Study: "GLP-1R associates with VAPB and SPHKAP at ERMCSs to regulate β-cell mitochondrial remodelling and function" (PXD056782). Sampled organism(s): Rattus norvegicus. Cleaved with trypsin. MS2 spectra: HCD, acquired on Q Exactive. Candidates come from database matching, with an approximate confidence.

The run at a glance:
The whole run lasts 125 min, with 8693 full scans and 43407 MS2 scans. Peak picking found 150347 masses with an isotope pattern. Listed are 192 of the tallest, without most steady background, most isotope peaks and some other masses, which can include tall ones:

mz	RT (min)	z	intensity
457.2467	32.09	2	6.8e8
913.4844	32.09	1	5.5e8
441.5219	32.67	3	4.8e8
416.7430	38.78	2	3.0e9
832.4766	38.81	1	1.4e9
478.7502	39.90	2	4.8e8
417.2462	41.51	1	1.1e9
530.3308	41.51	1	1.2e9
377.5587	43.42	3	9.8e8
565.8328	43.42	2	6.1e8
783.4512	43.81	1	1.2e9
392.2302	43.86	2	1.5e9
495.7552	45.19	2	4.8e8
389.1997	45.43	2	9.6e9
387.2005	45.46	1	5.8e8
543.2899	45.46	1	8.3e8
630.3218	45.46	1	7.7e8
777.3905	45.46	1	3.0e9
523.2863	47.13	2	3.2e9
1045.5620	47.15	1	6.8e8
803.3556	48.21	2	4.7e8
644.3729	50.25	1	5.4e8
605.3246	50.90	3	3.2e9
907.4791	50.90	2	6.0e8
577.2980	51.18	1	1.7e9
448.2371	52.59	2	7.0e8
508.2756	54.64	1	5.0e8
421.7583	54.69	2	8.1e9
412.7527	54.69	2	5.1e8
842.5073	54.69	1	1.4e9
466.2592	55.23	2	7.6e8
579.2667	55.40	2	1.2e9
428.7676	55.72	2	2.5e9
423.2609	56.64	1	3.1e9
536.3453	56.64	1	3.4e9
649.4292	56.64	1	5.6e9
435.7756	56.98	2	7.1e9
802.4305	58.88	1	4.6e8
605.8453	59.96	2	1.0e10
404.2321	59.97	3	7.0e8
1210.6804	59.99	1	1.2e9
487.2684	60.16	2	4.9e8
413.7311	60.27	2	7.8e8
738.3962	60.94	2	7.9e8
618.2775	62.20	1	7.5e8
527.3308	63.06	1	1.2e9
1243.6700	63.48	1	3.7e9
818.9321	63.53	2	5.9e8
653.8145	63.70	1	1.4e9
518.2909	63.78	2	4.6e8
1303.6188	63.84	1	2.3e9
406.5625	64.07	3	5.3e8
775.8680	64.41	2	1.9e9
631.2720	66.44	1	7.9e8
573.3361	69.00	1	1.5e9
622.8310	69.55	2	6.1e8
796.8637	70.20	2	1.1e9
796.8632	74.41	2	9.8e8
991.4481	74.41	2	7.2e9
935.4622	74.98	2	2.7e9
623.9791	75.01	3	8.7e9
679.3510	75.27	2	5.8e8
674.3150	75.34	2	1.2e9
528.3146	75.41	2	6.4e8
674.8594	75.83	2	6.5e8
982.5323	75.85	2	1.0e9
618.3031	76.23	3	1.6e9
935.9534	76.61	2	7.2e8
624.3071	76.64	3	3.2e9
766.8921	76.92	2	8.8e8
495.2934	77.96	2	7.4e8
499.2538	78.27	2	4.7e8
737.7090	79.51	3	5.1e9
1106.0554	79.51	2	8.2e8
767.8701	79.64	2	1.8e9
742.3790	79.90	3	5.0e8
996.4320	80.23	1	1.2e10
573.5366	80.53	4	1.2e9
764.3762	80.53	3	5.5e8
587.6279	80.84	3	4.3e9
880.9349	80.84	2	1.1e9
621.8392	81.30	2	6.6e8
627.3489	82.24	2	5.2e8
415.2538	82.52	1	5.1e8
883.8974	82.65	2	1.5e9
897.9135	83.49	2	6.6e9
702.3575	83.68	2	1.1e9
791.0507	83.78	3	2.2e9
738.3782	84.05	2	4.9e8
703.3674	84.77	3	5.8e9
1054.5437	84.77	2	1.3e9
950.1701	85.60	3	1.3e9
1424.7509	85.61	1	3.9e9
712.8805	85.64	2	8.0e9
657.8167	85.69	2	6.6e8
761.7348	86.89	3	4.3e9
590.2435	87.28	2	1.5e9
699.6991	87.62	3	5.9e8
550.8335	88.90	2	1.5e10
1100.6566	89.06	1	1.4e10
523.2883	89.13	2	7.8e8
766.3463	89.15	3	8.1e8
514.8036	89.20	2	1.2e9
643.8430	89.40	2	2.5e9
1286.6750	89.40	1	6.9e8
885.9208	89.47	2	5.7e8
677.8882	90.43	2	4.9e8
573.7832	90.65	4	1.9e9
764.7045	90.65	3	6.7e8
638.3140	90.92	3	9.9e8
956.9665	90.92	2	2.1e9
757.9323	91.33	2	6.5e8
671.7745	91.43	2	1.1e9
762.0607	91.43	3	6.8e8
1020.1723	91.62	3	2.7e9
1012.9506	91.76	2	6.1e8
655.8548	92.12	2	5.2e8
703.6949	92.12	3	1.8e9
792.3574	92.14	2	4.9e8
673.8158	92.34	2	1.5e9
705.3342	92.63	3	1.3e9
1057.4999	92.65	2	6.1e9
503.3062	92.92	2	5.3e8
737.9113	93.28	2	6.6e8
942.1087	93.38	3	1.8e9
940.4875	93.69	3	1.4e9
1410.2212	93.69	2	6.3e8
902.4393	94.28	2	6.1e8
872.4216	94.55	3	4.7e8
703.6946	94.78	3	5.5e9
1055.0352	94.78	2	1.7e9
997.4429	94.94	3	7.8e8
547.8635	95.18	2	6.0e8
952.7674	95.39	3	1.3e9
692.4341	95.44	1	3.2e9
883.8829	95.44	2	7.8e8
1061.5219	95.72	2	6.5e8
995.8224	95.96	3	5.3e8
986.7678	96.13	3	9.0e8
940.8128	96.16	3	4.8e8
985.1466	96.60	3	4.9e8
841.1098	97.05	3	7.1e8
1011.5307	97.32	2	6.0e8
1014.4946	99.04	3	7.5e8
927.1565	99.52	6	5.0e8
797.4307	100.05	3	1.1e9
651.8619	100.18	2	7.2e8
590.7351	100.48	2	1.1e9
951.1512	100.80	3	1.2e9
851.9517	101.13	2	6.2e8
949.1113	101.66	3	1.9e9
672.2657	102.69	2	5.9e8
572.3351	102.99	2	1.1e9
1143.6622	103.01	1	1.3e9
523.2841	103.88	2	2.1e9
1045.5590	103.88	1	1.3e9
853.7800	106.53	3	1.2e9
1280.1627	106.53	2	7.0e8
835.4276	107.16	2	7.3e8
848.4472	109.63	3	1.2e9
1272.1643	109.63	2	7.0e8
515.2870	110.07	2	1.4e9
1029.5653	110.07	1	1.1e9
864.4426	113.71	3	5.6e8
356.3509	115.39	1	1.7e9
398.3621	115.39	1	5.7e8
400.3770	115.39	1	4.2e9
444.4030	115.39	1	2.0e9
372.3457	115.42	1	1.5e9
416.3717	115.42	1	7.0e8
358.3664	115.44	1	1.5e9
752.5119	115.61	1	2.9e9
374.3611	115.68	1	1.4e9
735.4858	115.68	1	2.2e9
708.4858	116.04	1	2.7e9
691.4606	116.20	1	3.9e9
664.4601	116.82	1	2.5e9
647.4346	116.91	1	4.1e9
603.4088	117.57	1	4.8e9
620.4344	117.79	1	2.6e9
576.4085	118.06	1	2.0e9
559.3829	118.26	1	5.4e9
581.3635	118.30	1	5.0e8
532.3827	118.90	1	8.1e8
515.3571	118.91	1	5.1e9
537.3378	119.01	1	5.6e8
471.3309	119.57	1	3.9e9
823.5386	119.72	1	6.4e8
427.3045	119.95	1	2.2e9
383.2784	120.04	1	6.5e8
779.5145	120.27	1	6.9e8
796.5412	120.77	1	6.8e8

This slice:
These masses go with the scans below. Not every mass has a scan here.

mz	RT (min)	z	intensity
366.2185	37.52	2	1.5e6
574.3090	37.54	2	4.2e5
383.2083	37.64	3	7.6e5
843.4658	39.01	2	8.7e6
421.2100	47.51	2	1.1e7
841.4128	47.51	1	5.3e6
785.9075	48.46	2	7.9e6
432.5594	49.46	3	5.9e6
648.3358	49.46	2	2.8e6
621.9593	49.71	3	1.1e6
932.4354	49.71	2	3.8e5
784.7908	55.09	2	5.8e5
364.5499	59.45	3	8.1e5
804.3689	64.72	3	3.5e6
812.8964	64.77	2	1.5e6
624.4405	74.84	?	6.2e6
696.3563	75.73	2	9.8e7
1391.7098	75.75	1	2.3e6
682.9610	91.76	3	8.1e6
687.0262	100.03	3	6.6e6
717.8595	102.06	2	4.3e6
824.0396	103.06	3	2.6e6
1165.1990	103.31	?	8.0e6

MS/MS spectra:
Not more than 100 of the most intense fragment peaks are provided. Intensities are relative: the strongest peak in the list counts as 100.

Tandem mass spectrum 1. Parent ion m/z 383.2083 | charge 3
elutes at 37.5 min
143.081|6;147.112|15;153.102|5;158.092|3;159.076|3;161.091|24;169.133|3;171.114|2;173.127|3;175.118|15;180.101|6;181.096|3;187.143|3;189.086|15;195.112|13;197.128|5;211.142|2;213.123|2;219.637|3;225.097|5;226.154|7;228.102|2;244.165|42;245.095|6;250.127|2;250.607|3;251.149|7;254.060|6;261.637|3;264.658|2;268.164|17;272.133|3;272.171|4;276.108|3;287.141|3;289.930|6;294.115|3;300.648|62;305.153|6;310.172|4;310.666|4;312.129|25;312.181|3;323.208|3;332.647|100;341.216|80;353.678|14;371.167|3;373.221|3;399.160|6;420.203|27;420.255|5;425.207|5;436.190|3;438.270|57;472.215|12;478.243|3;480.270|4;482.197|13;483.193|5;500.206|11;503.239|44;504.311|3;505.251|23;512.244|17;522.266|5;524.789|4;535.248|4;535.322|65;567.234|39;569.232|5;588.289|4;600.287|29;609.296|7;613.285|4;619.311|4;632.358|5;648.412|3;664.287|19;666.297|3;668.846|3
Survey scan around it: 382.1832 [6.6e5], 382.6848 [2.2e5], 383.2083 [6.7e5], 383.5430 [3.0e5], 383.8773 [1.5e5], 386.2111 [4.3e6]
Sequence: TSSSHLPPPPK
Estimated confidence: 99%
Peak labels:
147.112 → y1
244.165 → y2
341.216 → y3
171.114 → y3++
438.270 → y4
219.637 → y4++
535.322 → y5
268.164 → y5++
648.412 → y6
480.270 → y9++
189.086 → b2
500.206 → b5
250.607 → b5++
613.285 → b6
226.154 → y2-H2O
323.208 → y3-H2O
482.197 → b5-H2O
161.091 → a2
472.215 → a5
312.129 → internal-SSH
399.160 → internal-SSSH

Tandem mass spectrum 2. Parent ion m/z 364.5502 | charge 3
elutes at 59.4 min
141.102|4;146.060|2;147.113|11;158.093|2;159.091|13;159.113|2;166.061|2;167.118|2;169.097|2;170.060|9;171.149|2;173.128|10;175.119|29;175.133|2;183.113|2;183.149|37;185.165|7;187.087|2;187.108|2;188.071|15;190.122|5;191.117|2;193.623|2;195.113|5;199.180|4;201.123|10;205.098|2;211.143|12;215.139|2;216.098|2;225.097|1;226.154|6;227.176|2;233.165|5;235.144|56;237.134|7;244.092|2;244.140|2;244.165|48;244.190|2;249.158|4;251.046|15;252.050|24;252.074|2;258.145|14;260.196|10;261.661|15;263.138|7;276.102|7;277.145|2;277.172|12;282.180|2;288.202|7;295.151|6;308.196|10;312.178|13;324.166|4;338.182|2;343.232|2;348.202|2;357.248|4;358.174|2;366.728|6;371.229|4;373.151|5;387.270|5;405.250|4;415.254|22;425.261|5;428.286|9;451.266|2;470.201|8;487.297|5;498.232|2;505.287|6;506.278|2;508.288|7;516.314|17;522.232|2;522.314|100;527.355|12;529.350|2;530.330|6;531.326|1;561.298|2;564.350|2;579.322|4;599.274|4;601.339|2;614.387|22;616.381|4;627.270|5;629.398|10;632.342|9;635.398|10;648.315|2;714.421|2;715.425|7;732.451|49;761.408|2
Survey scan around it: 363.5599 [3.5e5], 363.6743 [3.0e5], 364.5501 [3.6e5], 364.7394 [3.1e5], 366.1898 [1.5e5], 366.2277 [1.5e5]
Sequence: YVPPIPIHR
Estimated confidence: 99%
Peak labels:
175.119 → y1
312.178 → y2
425.261 → y3
522.314 → y4
261.661 → y4++
635.398 → y5
732.451 → y6
366.728 → y6++
415.254 → y7++
277.172 → y7+++
263.138 → b2
158.093 → y1-NH3
295.151 → y2-NH3
505.287 → y4-NH3
715.425 → y6-NH3
235.144 → a2
308.196 → internal-PPI
348.202 → internal-PIH
405.250 → internal-PPIP

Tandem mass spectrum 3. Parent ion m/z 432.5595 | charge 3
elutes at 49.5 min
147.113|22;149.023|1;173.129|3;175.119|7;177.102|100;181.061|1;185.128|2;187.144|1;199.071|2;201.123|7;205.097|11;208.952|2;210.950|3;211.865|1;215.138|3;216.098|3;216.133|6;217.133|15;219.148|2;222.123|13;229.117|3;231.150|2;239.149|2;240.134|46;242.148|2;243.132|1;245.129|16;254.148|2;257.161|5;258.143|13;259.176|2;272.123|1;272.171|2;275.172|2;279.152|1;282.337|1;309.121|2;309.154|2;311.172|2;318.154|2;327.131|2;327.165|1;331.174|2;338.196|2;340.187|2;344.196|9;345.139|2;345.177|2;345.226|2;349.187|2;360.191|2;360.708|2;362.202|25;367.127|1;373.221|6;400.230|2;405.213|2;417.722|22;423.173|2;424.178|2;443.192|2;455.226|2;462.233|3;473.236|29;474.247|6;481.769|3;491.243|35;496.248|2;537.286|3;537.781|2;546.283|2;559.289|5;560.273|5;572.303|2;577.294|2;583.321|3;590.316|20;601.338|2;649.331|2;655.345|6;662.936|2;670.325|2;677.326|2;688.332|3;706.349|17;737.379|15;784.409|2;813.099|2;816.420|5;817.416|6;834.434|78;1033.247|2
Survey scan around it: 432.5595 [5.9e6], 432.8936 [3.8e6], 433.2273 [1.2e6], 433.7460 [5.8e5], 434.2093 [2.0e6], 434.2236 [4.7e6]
Sequence: GFEKPFVESQK
Estimated confidence: 99%
Peak labels:
147.113 → y1
275.172 → y2
362.202 → y3
491.243 → y4
590.316 → y5
737.379 → y6
834.434 → y7
417.722 → y7++
481.769 → y8++
546.283 → y9++
205.097 → b2
462.233 → b4
559.289 → b5
706.349 → b6
257.161 → y2-H2O
258.143 → y2-NH3
344.196 → y3-H2O
345.177 → y3-NH3
473.236 → y4-H2O
572.303 → y5-H2O
360.191 → y6-H2O++
816.420 → y7-H2O
817.416 → y7-NH3
537.286 → y9-H2O++
537.781 → y9-NH3++
177.102 → a2
201.123 → internal-VE-CO
216.098 → internal-SQ
217.133 → internal-PF-CO
229.117 → internal-VE
245.129 → internal-PF
327.131 → internal-ESQ-H2O
345.139 → internal-ESQ
373.221 → internal-KPF
405.213 → internal-FEK
560.273 → internal-PFVES
688.332 → internal-PFVESQ

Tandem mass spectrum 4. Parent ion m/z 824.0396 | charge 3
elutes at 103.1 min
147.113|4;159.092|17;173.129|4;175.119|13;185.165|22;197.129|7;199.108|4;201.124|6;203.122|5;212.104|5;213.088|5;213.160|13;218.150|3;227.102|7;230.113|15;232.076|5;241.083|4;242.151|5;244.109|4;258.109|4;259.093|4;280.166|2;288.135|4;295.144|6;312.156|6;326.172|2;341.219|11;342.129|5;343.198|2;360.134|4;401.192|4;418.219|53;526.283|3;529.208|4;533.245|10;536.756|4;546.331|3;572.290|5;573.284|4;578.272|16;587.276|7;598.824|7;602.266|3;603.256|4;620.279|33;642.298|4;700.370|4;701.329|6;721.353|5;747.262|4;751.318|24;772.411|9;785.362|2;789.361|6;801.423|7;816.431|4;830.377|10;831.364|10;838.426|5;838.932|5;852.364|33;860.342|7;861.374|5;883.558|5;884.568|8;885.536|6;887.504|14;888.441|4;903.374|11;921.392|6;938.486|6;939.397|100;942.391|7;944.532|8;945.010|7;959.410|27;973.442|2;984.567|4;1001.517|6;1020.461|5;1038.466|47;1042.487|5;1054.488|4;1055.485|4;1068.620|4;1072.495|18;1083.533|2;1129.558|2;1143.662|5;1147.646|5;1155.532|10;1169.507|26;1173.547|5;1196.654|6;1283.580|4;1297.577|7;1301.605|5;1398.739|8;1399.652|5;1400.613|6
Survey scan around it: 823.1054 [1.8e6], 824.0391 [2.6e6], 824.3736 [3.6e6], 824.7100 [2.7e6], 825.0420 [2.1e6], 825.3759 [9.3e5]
Sequence: VLQCQEEELTQMVSTMSDGWR
Estimated confidence: 99%
Peak labels:
175.119 → y1
418.219 → y3
533.245 → y4
620.279 → y5
751.318 → y6
852.364 → y7
939.397 → y8
1038.466 → y9
1169.507 → y10
1297.577 → y11
213.160 → b2
341.219 → b3
572.290 → b5
701.329 → b6
830.377 → b7
959.410 → b8
1072.495 → b9
1173.547 → b10
1301.605 → b11
401.192 → y3-NH3
602.266 → y5-H2O
603.256 → y5-NH3
921.392 → y8-H2O
1020.461 → y9-H2O
942.391 → b8-NH3
1054.488 → b9-H2O
1155.532 → b10-H2O
1283.580 → b11-H2O
185.165 → a2
212.104 → internal-TQ-H2O
230.113 → internal-TQ
232.076 → internal-QC
241.083 → internal-EE-H2O
242.151 → internal-LQ
244.109 → internal-GW
258.109 → internal-QE
259.093 → internal-EE
343.198 → internal-LTQ
360.134 → internal-QCQ
159.092 → Imm-W
1055.485 → b9-H2O isotope

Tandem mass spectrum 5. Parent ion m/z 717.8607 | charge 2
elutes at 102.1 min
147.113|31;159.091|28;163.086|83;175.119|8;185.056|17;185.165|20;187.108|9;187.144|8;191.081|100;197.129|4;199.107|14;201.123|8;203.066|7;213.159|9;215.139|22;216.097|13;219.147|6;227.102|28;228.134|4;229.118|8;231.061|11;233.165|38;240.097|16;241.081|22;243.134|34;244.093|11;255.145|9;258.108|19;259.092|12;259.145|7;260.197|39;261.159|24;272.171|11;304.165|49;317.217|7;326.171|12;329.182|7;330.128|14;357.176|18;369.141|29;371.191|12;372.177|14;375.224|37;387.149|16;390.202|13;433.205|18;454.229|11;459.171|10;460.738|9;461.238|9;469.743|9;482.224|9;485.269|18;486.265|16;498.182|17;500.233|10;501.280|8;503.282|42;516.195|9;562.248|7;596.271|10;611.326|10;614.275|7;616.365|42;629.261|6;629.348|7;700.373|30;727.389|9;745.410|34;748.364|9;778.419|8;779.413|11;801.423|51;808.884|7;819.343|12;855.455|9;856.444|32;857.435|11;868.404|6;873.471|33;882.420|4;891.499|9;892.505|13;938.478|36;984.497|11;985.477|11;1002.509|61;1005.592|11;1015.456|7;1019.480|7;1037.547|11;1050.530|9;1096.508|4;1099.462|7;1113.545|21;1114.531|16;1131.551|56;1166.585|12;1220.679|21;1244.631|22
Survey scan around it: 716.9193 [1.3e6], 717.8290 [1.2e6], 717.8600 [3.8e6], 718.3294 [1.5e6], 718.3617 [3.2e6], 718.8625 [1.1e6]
Sequence: [Carbamyl]-FLEEQEIQDLK
Estimated confidence: 90%
Peak labels:
147.113 → y1
260.197 → y2
375.224 → y3
503.282 → y4
616.365 → y5
745.410 → y6
873.471 → y7
1002.509 → y8
1131.551 → y9
1244.631 → y10
191.081 → b1
304.165 → b2
433.205 → b3
562.248 → b4
819.343 → b6
485.269 → y4-H2O
855.455 → y7-H2O
856.444 → y7-NH3
984.497 → y8-H2O
985.477 → y8-NH3
1113.545 → y9-H2O
1114.531 → y9-NH3
163.086 → a1
201.123 → internal-DL-CO
215.139 → internal-LE-CO
216.097 → internal-QD-CO
229.118 → internal-DL
240.097 → internal-EQ-H2O
241.081 → internal-EE-H2O
243.134 → internal-LE
244.093 → internal-QD
258.108 → internal-EQ
259.092 → internal-EE
357.176 → internal-IQD
369.141 → internal-EEQ-H2O
371.191 → internal-QEI
372.177 → internal-LEE
387.149 → internal-EEQ
500.233 → internal-LEEQ
516.195 → internal-EEQE

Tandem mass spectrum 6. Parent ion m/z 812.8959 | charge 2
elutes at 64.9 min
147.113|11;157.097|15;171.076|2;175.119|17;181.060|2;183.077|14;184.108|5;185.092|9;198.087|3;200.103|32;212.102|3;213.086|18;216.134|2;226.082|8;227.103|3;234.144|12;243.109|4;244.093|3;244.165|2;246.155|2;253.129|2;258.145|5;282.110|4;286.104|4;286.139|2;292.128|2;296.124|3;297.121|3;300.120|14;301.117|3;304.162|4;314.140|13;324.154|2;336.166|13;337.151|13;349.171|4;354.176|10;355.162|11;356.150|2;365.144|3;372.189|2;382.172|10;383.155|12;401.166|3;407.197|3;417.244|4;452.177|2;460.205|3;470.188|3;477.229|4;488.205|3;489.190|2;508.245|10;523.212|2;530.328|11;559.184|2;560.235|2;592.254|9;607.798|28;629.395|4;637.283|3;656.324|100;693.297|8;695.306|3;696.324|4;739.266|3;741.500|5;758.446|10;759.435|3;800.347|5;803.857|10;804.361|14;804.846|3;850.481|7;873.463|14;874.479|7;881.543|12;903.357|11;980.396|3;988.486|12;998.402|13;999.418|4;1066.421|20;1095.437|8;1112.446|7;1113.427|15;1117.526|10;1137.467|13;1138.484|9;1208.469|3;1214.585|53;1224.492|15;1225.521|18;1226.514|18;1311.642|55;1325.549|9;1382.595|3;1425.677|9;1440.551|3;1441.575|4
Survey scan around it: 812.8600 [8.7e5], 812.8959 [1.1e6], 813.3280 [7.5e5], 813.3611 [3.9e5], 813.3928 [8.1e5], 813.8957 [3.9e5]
Sequence: AQNPPEDDEVLIER
Estimated confidence: 99%
Peak labels:
175.119 → y1
304.162 → y2
417.244 → y3
530.328 → y4
629.395 → y5
758.446 → y6
873.463 → y7
988.486 → y8
1117.526 → y9
1214.585 → y10
607.798 → y10++
1311.642 → y11
656.324 → y11++
1425.677 → y12
200.103 → b2
314.140 → b3
508.245 → b5
637.283 → b6
1095.437 → b10
183.077 → b2-NH3
297.121 → b3-NH3
184.108 → internal-NP-CO
212.102 → internal-NP
227.103 → internal-PE
243.109 → internal-QN
324.154 → internal-PPE

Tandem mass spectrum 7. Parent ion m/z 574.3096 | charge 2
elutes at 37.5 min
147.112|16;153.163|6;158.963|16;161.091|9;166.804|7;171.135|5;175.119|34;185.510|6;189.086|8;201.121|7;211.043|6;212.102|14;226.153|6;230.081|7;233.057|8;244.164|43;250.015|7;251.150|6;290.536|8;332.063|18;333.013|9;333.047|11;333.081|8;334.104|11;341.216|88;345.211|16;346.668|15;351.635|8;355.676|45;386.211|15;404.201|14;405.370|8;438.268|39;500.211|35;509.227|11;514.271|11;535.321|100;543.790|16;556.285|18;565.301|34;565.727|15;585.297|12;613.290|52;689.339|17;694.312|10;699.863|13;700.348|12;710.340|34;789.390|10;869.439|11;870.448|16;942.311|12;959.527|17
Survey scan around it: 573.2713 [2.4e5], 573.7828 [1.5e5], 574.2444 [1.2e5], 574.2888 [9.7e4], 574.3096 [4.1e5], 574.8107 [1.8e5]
Same neutral mass as scan 1, in a different charge state and at about the same time. Shared peaks include scan 1's b2, b5, b6, y1, y2, y3, y4 and y5.
Sequence: TSSSHLPPPPK
Estimated confidence: 99%
Peak labels:
147.112 → y1
244.164 → y2
341.216 → y3
438.268 → y4
535.321 → y5
959.527 → y9
189.086 → b2
500.211 → b5
613.290 → b6
710.340 → b7
355.676 → b7++
404.201 → b8++
226.153 → y2-H2O
346.668 → b7-H2O++
789.390 → b8-H2O
161.091 → a2
585.297 → a6
565.301 → prec-H2O++
251.150 → internal-HL

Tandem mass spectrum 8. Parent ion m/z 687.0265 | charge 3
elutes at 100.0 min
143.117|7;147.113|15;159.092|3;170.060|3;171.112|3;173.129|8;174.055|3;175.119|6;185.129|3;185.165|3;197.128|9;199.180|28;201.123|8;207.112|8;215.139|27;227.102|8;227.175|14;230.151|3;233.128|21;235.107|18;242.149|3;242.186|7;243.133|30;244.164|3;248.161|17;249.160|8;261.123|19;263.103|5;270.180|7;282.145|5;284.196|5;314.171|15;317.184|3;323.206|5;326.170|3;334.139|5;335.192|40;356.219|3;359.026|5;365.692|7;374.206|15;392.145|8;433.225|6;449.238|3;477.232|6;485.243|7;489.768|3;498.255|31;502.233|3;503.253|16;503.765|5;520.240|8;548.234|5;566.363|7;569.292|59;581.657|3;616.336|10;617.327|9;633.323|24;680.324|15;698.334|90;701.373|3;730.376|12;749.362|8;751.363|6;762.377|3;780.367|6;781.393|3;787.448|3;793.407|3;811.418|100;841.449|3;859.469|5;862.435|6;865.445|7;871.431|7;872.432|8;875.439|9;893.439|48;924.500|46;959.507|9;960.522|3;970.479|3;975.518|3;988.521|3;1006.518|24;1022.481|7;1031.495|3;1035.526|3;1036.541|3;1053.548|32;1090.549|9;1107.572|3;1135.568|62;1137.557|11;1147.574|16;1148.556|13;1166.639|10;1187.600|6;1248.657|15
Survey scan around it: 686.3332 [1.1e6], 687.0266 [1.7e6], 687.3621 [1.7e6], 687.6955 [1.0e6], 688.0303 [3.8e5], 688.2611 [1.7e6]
Sequence: LKDFEPYLEILEAYSTK
Estimated confidence: 99%
Peak labels:
147.113 → y1
248.161 → y2
335.192 → y3
498.255 → y4
569.292 → y5
698.334 → y6
811.418 → y7
924.500 → y8
1053.548 → y9
1166.639 → y10
242.186 → b2
633.323 → b5
730.376 → b6
365.692 → b6++
893.439 → b7
1006.518 → b8
503.765 → b8++
1135.568 → b9
1248.657 → b10
230.151 → y2-H2O
317.184 → y3-H2O
159.092 → y3-H2O++
680.324 → y6-H2O
793.407 → y7-H2O
1035.526 → y9-H2O
988.521 → b8-H2O
865.445 → a7
1107.572 → a9
199.180 → internal-IL-CO
207.112 → internal-AY-CO
215.139 → internal-LE-CO
227.102 → internal-EP
227.175 → internal-IL
233.128 → internal-PY-CO
235.107 → internal-AY
243.133 → internal-LE
261.123 → internal-PY
263.103 → internal-DF
314.171 → internal-LEA
356.219 → internal-LEI
374.206 → internal-PYL
392.145 → internal-DFE
477.232 → internal-LEAY
503.253 → internal-EPYL
520.240 → internal-KDFE
616.336 → internal-PYLEI

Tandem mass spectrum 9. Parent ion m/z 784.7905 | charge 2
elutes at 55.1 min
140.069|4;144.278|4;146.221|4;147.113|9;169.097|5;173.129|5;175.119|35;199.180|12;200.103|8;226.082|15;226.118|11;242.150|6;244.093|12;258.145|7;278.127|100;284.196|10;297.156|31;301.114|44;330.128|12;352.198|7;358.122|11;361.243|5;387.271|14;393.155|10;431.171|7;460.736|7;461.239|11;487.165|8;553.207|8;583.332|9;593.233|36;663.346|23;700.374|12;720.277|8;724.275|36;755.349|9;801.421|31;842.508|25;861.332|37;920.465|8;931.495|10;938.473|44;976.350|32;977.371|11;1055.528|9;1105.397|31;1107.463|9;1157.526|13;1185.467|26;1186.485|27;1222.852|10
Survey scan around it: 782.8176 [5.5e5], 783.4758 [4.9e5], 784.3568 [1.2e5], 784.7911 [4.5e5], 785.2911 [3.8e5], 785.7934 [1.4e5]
Sequence: [Acetyl]-SNGYEDHMAEDCR
Estimated confidence: 99%
Peak labels:
175.119 → y1
278.127 → y2
393.155 → y3
593.233 → y5
724.275 → y6
861.332 → y7
431.171 → y7++
1105.397 → y9
553.207 → y9++
720.277 → y12++
244.093 → b2
301.114 → b3
976.350 → b8
226.082 → b2-H2O

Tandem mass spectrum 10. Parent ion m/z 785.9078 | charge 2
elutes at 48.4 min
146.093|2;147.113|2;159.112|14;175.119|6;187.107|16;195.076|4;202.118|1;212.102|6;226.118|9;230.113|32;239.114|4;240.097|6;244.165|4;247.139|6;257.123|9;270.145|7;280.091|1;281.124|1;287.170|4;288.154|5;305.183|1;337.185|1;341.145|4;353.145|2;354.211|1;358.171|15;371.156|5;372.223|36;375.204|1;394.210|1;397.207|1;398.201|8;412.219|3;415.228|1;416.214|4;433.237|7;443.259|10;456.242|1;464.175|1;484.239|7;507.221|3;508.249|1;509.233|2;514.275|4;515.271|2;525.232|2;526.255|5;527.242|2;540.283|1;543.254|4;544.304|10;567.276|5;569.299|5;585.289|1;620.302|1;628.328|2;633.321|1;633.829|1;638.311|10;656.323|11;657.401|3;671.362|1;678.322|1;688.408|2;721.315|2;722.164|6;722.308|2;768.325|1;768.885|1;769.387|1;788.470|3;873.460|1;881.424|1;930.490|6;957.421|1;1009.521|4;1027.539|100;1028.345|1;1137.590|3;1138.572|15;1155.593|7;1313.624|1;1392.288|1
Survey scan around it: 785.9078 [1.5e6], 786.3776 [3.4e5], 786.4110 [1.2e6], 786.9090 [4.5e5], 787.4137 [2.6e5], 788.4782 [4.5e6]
Sequence: SVTQQPGSEITAPQK
Estimated confidence: 99%
Peak labels:
147.113 → y1
372.223 → y3
443.259 → y4
544.304 → y5
657.401 → y6
873.460 → y8
930.490 → y9
1027.539 → y10
514.275 → y10++
1155.593 → y11
187.107 → b2
288.154 → b3
416.214 → b4
354.211 → y3-H2O
1009.521 → y10-H2O
1137.590 → y11-H2O
1138.572 → y11-NH3
569.299 → y11-H2O++
633.321 → y12-H2O++
633.829 → y12-NH3++
270.145 → b3-H2O
398.201 → b4-H2O
526.255 → b5-H2O
527.242 → b5-NH3
159.112 → a2
202.118 → internal-TQ-CO
212.102 → internal-TQ-H2O
226.118 → internal-QP
230.113 → internal-TQ
257.123 → internal-QQ
358.171 → internal-TQQ
371.156 → internal-PGSE
484.239 → internal-PGSEI
585.289 → internal-PGSEIT

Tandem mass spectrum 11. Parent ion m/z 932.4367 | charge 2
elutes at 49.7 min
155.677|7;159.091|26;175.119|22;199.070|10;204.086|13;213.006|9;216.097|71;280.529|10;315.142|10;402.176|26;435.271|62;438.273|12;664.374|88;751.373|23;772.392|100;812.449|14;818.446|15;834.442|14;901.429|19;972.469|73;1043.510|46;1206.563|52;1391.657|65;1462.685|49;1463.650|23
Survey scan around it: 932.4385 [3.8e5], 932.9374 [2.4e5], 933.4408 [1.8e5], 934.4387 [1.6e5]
Sequence: SQWAGGAYAAEPEENKR
Estimated confidence: 99%
Peak labels:
175.119 → y1
772.392 → y6
901.429 → y7
972.469 → y8
1043.510 → y9
1206.563 → y10
1391.657 → y13
1462.685 → y14
216.097 → b2
402.176 → b3
199.070 → b2-NH3
315.142 → internal-QW
159.091 → Imm-W

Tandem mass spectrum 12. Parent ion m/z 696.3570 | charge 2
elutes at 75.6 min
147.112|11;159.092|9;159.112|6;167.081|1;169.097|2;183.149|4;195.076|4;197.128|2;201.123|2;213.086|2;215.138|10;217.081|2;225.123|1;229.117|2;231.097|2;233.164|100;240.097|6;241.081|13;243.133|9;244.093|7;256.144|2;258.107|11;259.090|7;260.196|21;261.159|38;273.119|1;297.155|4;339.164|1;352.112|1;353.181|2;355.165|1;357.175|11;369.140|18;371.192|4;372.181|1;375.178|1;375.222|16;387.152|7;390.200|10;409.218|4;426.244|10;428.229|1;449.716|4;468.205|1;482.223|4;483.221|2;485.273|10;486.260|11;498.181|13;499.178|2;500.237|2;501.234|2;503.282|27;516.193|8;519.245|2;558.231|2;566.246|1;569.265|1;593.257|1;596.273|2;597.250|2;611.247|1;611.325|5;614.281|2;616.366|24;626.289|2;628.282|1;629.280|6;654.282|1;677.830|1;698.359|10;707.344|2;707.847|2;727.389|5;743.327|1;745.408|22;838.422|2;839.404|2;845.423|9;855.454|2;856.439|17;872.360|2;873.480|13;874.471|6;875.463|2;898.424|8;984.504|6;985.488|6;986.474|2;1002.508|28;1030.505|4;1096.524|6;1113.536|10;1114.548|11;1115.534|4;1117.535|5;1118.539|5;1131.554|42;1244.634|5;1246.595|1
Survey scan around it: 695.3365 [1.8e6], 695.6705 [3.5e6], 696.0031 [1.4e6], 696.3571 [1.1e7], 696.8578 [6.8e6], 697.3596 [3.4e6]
Compared with scan 5, the neutral mass is about 43.01 Da lighter. Recurring here: scan 5's y2, y3, y4, y5, y6, y8, y9 and y10. Shifted by that mass: scan 5's b2 to 261.159, b3 to 390.200, b4 to 519.245.
Sequence: FLEEQEIQDLK
Estimated confidence: 99%
Peak labels:
147.112 → y1
260.196 → y2
375.222 → y3
503.282 → y4
616.366 → y5
745.408 → y6
1002.508 → y8
1131.554 → y9
1244.634 → y10
261.159 → b2
390.200 → b3
519.245 → b4
485.273 → y4-H2O
486.260 → y4-NH3
855.454 → y7-H2O
856.439 → y7-NH3
428.229 → y7-H2O++
984.504 → y8-H2O
985.488 → y8-NH3
1113.536 → y9-H2O
501.234 → b4-H2O
233.164 → a2
201.123 → internal-DL-CO
215.138 → internal-LE-CO
225.123 → internal-LE-H2O
229.117 → internal-DL
231.097 → internal-EE-CO
240.097 → internal-EQ-H2O
241.081 → internal-EE-H2O
243.133 → internal-LE
244.093 → internal-QD
258.107 → internal-EQ
259.090 → internal-EE
353.181 → internal-QEI-H2O
357.175 → internal-IQD
369.140 → internal-EEQ-H2O
371.192 → internal-QEI
387.152 → internal-EEQ
500.237 → internal-LEEQ
516.193 → internal-EEQE
1114.548 → y9-H2O isotope
Further peaks fit a co-eluting peptide: GAWNELPAQSGQFSGQPGPR [z=3] - y4 426.244, b5 558.231, y6 611.325, y7 698.359, b8 839.404, y8 845.423, y10 1030.505, y11 1117.535

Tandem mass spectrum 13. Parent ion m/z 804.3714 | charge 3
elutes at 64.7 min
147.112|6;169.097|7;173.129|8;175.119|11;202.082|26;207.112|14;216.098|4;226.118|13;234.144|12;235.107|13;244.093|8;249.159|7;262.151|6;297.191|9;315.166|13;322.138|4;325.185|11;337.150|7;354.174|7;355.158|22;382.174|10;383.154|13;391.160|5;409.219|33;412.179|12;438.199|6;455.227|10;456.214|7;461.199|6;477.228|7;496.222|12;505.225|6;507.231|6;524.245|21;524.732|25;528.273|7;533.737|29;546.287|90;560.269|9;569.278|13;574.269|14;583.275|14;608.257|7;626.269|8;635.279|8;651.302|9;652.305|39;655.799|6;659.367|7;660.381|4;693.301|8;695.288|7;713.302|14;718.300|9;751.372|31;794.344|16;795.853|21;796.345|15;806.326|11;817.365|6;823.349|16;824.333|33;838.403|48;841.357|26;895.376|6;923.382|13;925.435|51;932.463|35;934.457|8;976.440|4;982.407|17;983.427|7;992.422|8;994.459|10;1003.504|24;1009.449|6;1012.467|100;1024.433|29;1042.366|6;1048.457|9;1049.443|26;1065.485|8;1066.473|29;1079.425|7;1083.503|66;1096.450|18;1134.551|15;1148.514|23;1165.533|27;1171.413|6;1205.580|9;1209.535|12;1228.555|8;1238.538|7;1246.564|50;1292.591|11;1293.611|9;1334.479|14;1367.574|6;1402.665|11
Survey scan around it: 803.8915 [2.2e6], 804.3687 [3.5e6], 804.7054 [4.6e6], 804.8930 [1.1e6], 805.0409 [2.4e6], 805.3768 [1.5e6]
Sequence: QSSWHSQPAGVYASSSVQDFSR
Estimated confidence: 99%
Peak labels:
175.119 → y1
262.151 → y2
409.219 → y3
524.245 → y4
652.305 → y5
751.372 → y6
838.403 → y7
925.435 → y8
1012.467 → y9
1083.503 → y10
1246.564 → y11
1402.665 → y13
216.098 → b2
626.269 → b5
713.302 → b6
841.357 → b7
1009.449 → b9
505.225 → b9++
1066.473 → b10
533.737 → b10++
1165.533 → b11
583.275 → b11++
635.279 → y5-NH3
994.459 → y9-H2O
1065.485 → y10-H2O
1228.555 → y11-H2O
608.257 → b5-H2O
695.288 → b6-H2O
823.349 → b7-H2O
824.333 → b7-NH3
412.179 → b7-H2O++
461.199 → b8-NH3++
992.422 → b9-NH3
496.222 → b9-H2O++
1048.457 → b10-H2O
1049.443 → b10-NH3
524.732 → b10-H2O++
1148.514 → b11-NH3
574.269 → b11-H2O++
655.799 → b12-H2O++
169.097 → internal-PA
207.112 → internal-YA-CO
226.118 → internal-QP
235.107 → internal-YA
244.093 → internal-QD
315.166 → internal-SVQ
322.138 → internal-YAS
325.185 → internal-PAGV
354.174 → internal-QPAG
391.160 → internal-QDF
Further peaks fit a co-eluting peptide: ELEDVTESAESMNR [z=2] - y4 507.231, y7 794.344, y8 923.382, y9 1024.433, y11 1238.538, y12 1367.574

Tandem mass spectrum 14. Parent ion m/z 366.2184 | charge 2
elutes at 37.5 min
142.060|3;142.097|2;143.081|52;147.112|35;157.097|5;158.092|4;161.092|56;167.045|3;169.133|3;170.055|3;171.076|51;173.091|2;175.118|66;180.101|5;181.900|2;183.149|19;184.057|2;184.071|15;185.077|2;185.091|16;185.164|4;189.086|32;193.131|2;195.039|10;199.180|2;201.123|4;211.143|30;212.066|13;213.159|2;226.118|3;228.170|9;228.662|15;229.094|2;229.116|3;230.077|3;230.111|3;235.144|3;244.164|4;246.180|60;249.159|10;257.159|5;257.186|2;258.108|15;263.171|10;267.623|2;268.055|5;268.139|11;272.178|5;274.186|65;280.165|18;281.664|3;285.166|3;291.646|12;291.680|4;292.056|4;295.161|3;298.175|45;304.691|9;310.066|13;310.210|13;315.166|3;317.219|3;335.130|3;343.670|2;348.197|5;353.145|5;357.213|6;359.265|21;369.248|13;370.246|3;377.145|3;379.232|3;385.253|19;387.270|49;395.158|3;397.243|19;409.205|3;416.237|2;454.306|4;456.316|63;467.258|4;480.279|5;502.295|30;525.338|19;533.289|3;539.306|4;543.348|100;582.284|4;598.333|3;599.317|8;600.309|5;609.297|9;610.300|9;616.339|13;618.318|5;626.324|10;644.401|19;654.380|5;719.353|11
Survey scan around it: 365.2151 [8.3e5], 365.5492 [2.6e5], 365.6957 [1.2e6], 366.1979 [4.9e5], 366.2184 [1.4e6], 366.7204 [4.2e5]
Sequence: STSLPVK
Estimated confidence: 50%
Other possibilities: STSPLVK (35%)
The peaks leave doubt about the order of one residue pair.
Peak labels for the first candidate:
147.112 → y1
246.180 → y2
456.316 → y4
228.662 → y4++
543.348 → y5
272.178 → y5++
644.401 → y6
189.086 → b2
228.170 → y2-H2O
525.338 → y5-H2O
263.171 → y5-H2O++
171.076 → b2-H2O
258.108 → b3-H2O
161.092 → a2
357.213 → prec-H2O++
280.165 → internal-SLP-H2O
298.175 → internal-SLP
310.210 → internal-LPV
397.243 → internal-SLPV

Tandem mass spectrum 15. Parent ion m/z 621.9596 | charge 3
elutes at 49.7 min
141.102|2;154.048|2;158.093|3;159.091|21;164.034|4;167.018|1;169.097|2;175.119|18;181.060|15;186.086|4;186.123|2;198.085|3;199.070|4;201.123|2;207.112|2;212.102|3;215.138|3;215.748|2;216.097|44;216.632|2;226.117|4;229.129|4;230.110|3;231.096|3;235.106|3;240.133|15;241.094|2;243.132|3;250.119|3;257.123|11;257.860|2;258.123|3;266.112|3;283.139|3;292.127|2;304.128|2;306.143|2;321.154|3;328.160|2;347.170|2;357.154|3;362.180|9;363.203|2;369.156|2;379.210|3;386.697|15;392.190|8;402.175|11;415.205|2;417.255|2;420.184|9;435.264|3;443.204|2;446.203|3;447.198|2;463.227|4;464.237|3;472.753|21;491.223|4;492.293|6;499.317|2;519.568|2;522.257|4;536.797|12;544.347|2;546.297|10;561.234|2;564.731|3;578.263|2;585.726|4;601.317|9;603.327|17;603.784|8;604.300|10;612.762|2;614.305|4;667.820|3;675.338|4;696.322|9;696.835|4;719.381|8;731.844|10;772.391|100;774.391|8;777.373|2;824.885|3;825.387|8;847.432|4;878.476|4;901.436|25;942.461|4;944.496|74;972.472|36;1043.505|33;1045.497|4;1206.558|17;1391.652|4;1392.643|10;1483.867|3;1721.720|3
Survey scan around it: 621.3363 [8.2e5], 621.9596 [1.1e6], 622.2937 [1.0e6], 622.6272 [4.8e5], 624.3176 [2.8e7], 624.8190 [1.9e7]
Same neutral mass as scan 11, in a different charge state and at about the same time. Recurring here: scan 11's b3, y1, y6, y7, y8, y9, y10 and y13.
Sequence: SQWAGGAYAAEPEENKR
Estimated confidence: 99%
Peak labels:
175.119 → y1
417.255 → y3
546.297 → y4
675.338 → y5
772.391 → y6
386.697 → y6++
901.436 → y7
972.472 → y8
1043.505 → y9
522.257 → y9++
1206.558 → y10
603.784 → y10++
667.820 → y12++
1391.652 → y13
696.322 → y13++
731.844 → y14++
824.885 → y15++
216.097 → b2
402.175 → b3
158.093 → y1-NH3
198.085 → b2-H2O
199.070 → b2-NH3
186.086 → internal-AGG
207.112 → internal-AY-CO
235.106 → internal-AY
257.123 → internal-AGGA
258.123 → internal-WA
292.127 → internal-GAY
306.143 → internal-AYA
443.204 → internal-QWAG
159.091 → Imm-W

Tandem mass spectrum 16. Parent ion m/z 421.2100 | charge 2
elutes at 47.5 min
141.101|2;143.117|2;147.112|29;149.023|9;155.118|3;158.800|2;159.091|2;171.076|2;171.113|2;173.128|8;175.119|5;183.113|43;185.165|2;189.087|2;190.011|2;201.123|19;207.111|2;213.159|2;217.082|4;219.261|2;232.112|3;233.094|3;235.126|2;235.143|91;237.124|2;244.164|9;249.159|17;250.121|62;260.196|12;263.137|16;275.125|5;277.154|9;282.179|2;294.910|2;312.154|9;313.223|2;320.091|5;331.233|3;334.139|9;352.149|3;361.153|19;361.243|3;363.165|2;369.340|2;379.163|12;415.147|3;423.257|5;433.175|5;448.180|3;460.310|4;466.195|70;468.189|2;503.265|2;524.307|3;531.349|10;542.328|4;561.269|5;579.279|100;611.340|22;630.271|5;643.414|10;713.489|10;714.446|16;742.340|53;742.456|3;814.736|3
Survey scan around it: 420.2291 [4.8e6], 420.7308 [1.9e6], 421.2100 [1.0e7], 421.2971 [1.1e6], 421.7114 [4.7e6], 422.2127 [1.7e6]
Sequence: VYLSECK
Estimated confidence: 99%
Peak labels:
147.112 → y1
250.121 → y2
379.163 → y3
466.195 → y4
579.279 → y5
742.340 → y6
263.137 → b2
232.112 → y2-H2O
233.094 → y2-NH3
361.153 → y3-H2O
448.180 → y4-H2O
561.269 → y5-H2O
363.165 → y6-NH3++
235.143 → a2
173.128 → internal-LS-CO
183.113 → internal-LS-H2O
189.087 → internal-SE-CO
201.123 → internal-LS
217.082 → internal-SE
249.159 → internal-YL-CO
277.154 → internal-YL
320.091 → internal-SEC
433.175 → internal-LSEC
Further peaks fit a co-eluting peptide: KSPDSDVAVTLK [z=3] - y2 260.196, y3 361.243, y4 460.310, y5 531.349, b6 630.271

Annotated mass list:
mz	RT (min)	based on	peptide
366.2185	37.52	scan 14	STSLPVK (uncertain)
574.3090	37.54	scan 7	TSSSHLPPPPK
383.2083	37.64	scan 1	TSSSHLPPPPK
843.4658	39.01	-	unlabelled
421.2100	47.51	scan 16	VYLSECK
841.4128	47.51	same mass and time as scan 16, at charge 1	VYLSECK
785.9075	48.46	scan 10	SVTQQPGSEITAPQK
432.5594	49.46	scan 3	GFEKPFVESQK
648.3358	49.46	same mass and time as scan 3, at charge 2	GFEKPFVESQK
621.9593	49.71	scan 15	SQWAGGAYAAEPEENKR
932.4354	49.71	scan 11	SQWAGGAYAAEPEENKR
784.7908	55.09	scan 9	[Acetyl]-SNGYEDHMAEDCR
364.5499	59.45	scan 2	YVPPIPIHR
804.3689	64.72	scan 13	QSSWHSQPAGVYASSSVQDFSR
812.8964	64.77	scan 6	AQNPPEDDEVLIER
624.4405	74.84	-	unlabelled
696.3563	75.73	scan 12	FLEEQEIQDLK
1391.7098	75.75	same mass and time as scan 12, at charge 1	FLEEQEIQDLK
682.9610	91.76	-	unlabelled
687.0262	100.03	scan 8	LKDFEPYLEILEAYSTK
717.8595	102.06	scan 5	[Carbamyl]-FLEEQEIQDLK
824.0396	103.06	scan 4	VLQCQEEELTQMVSTMSDGWR
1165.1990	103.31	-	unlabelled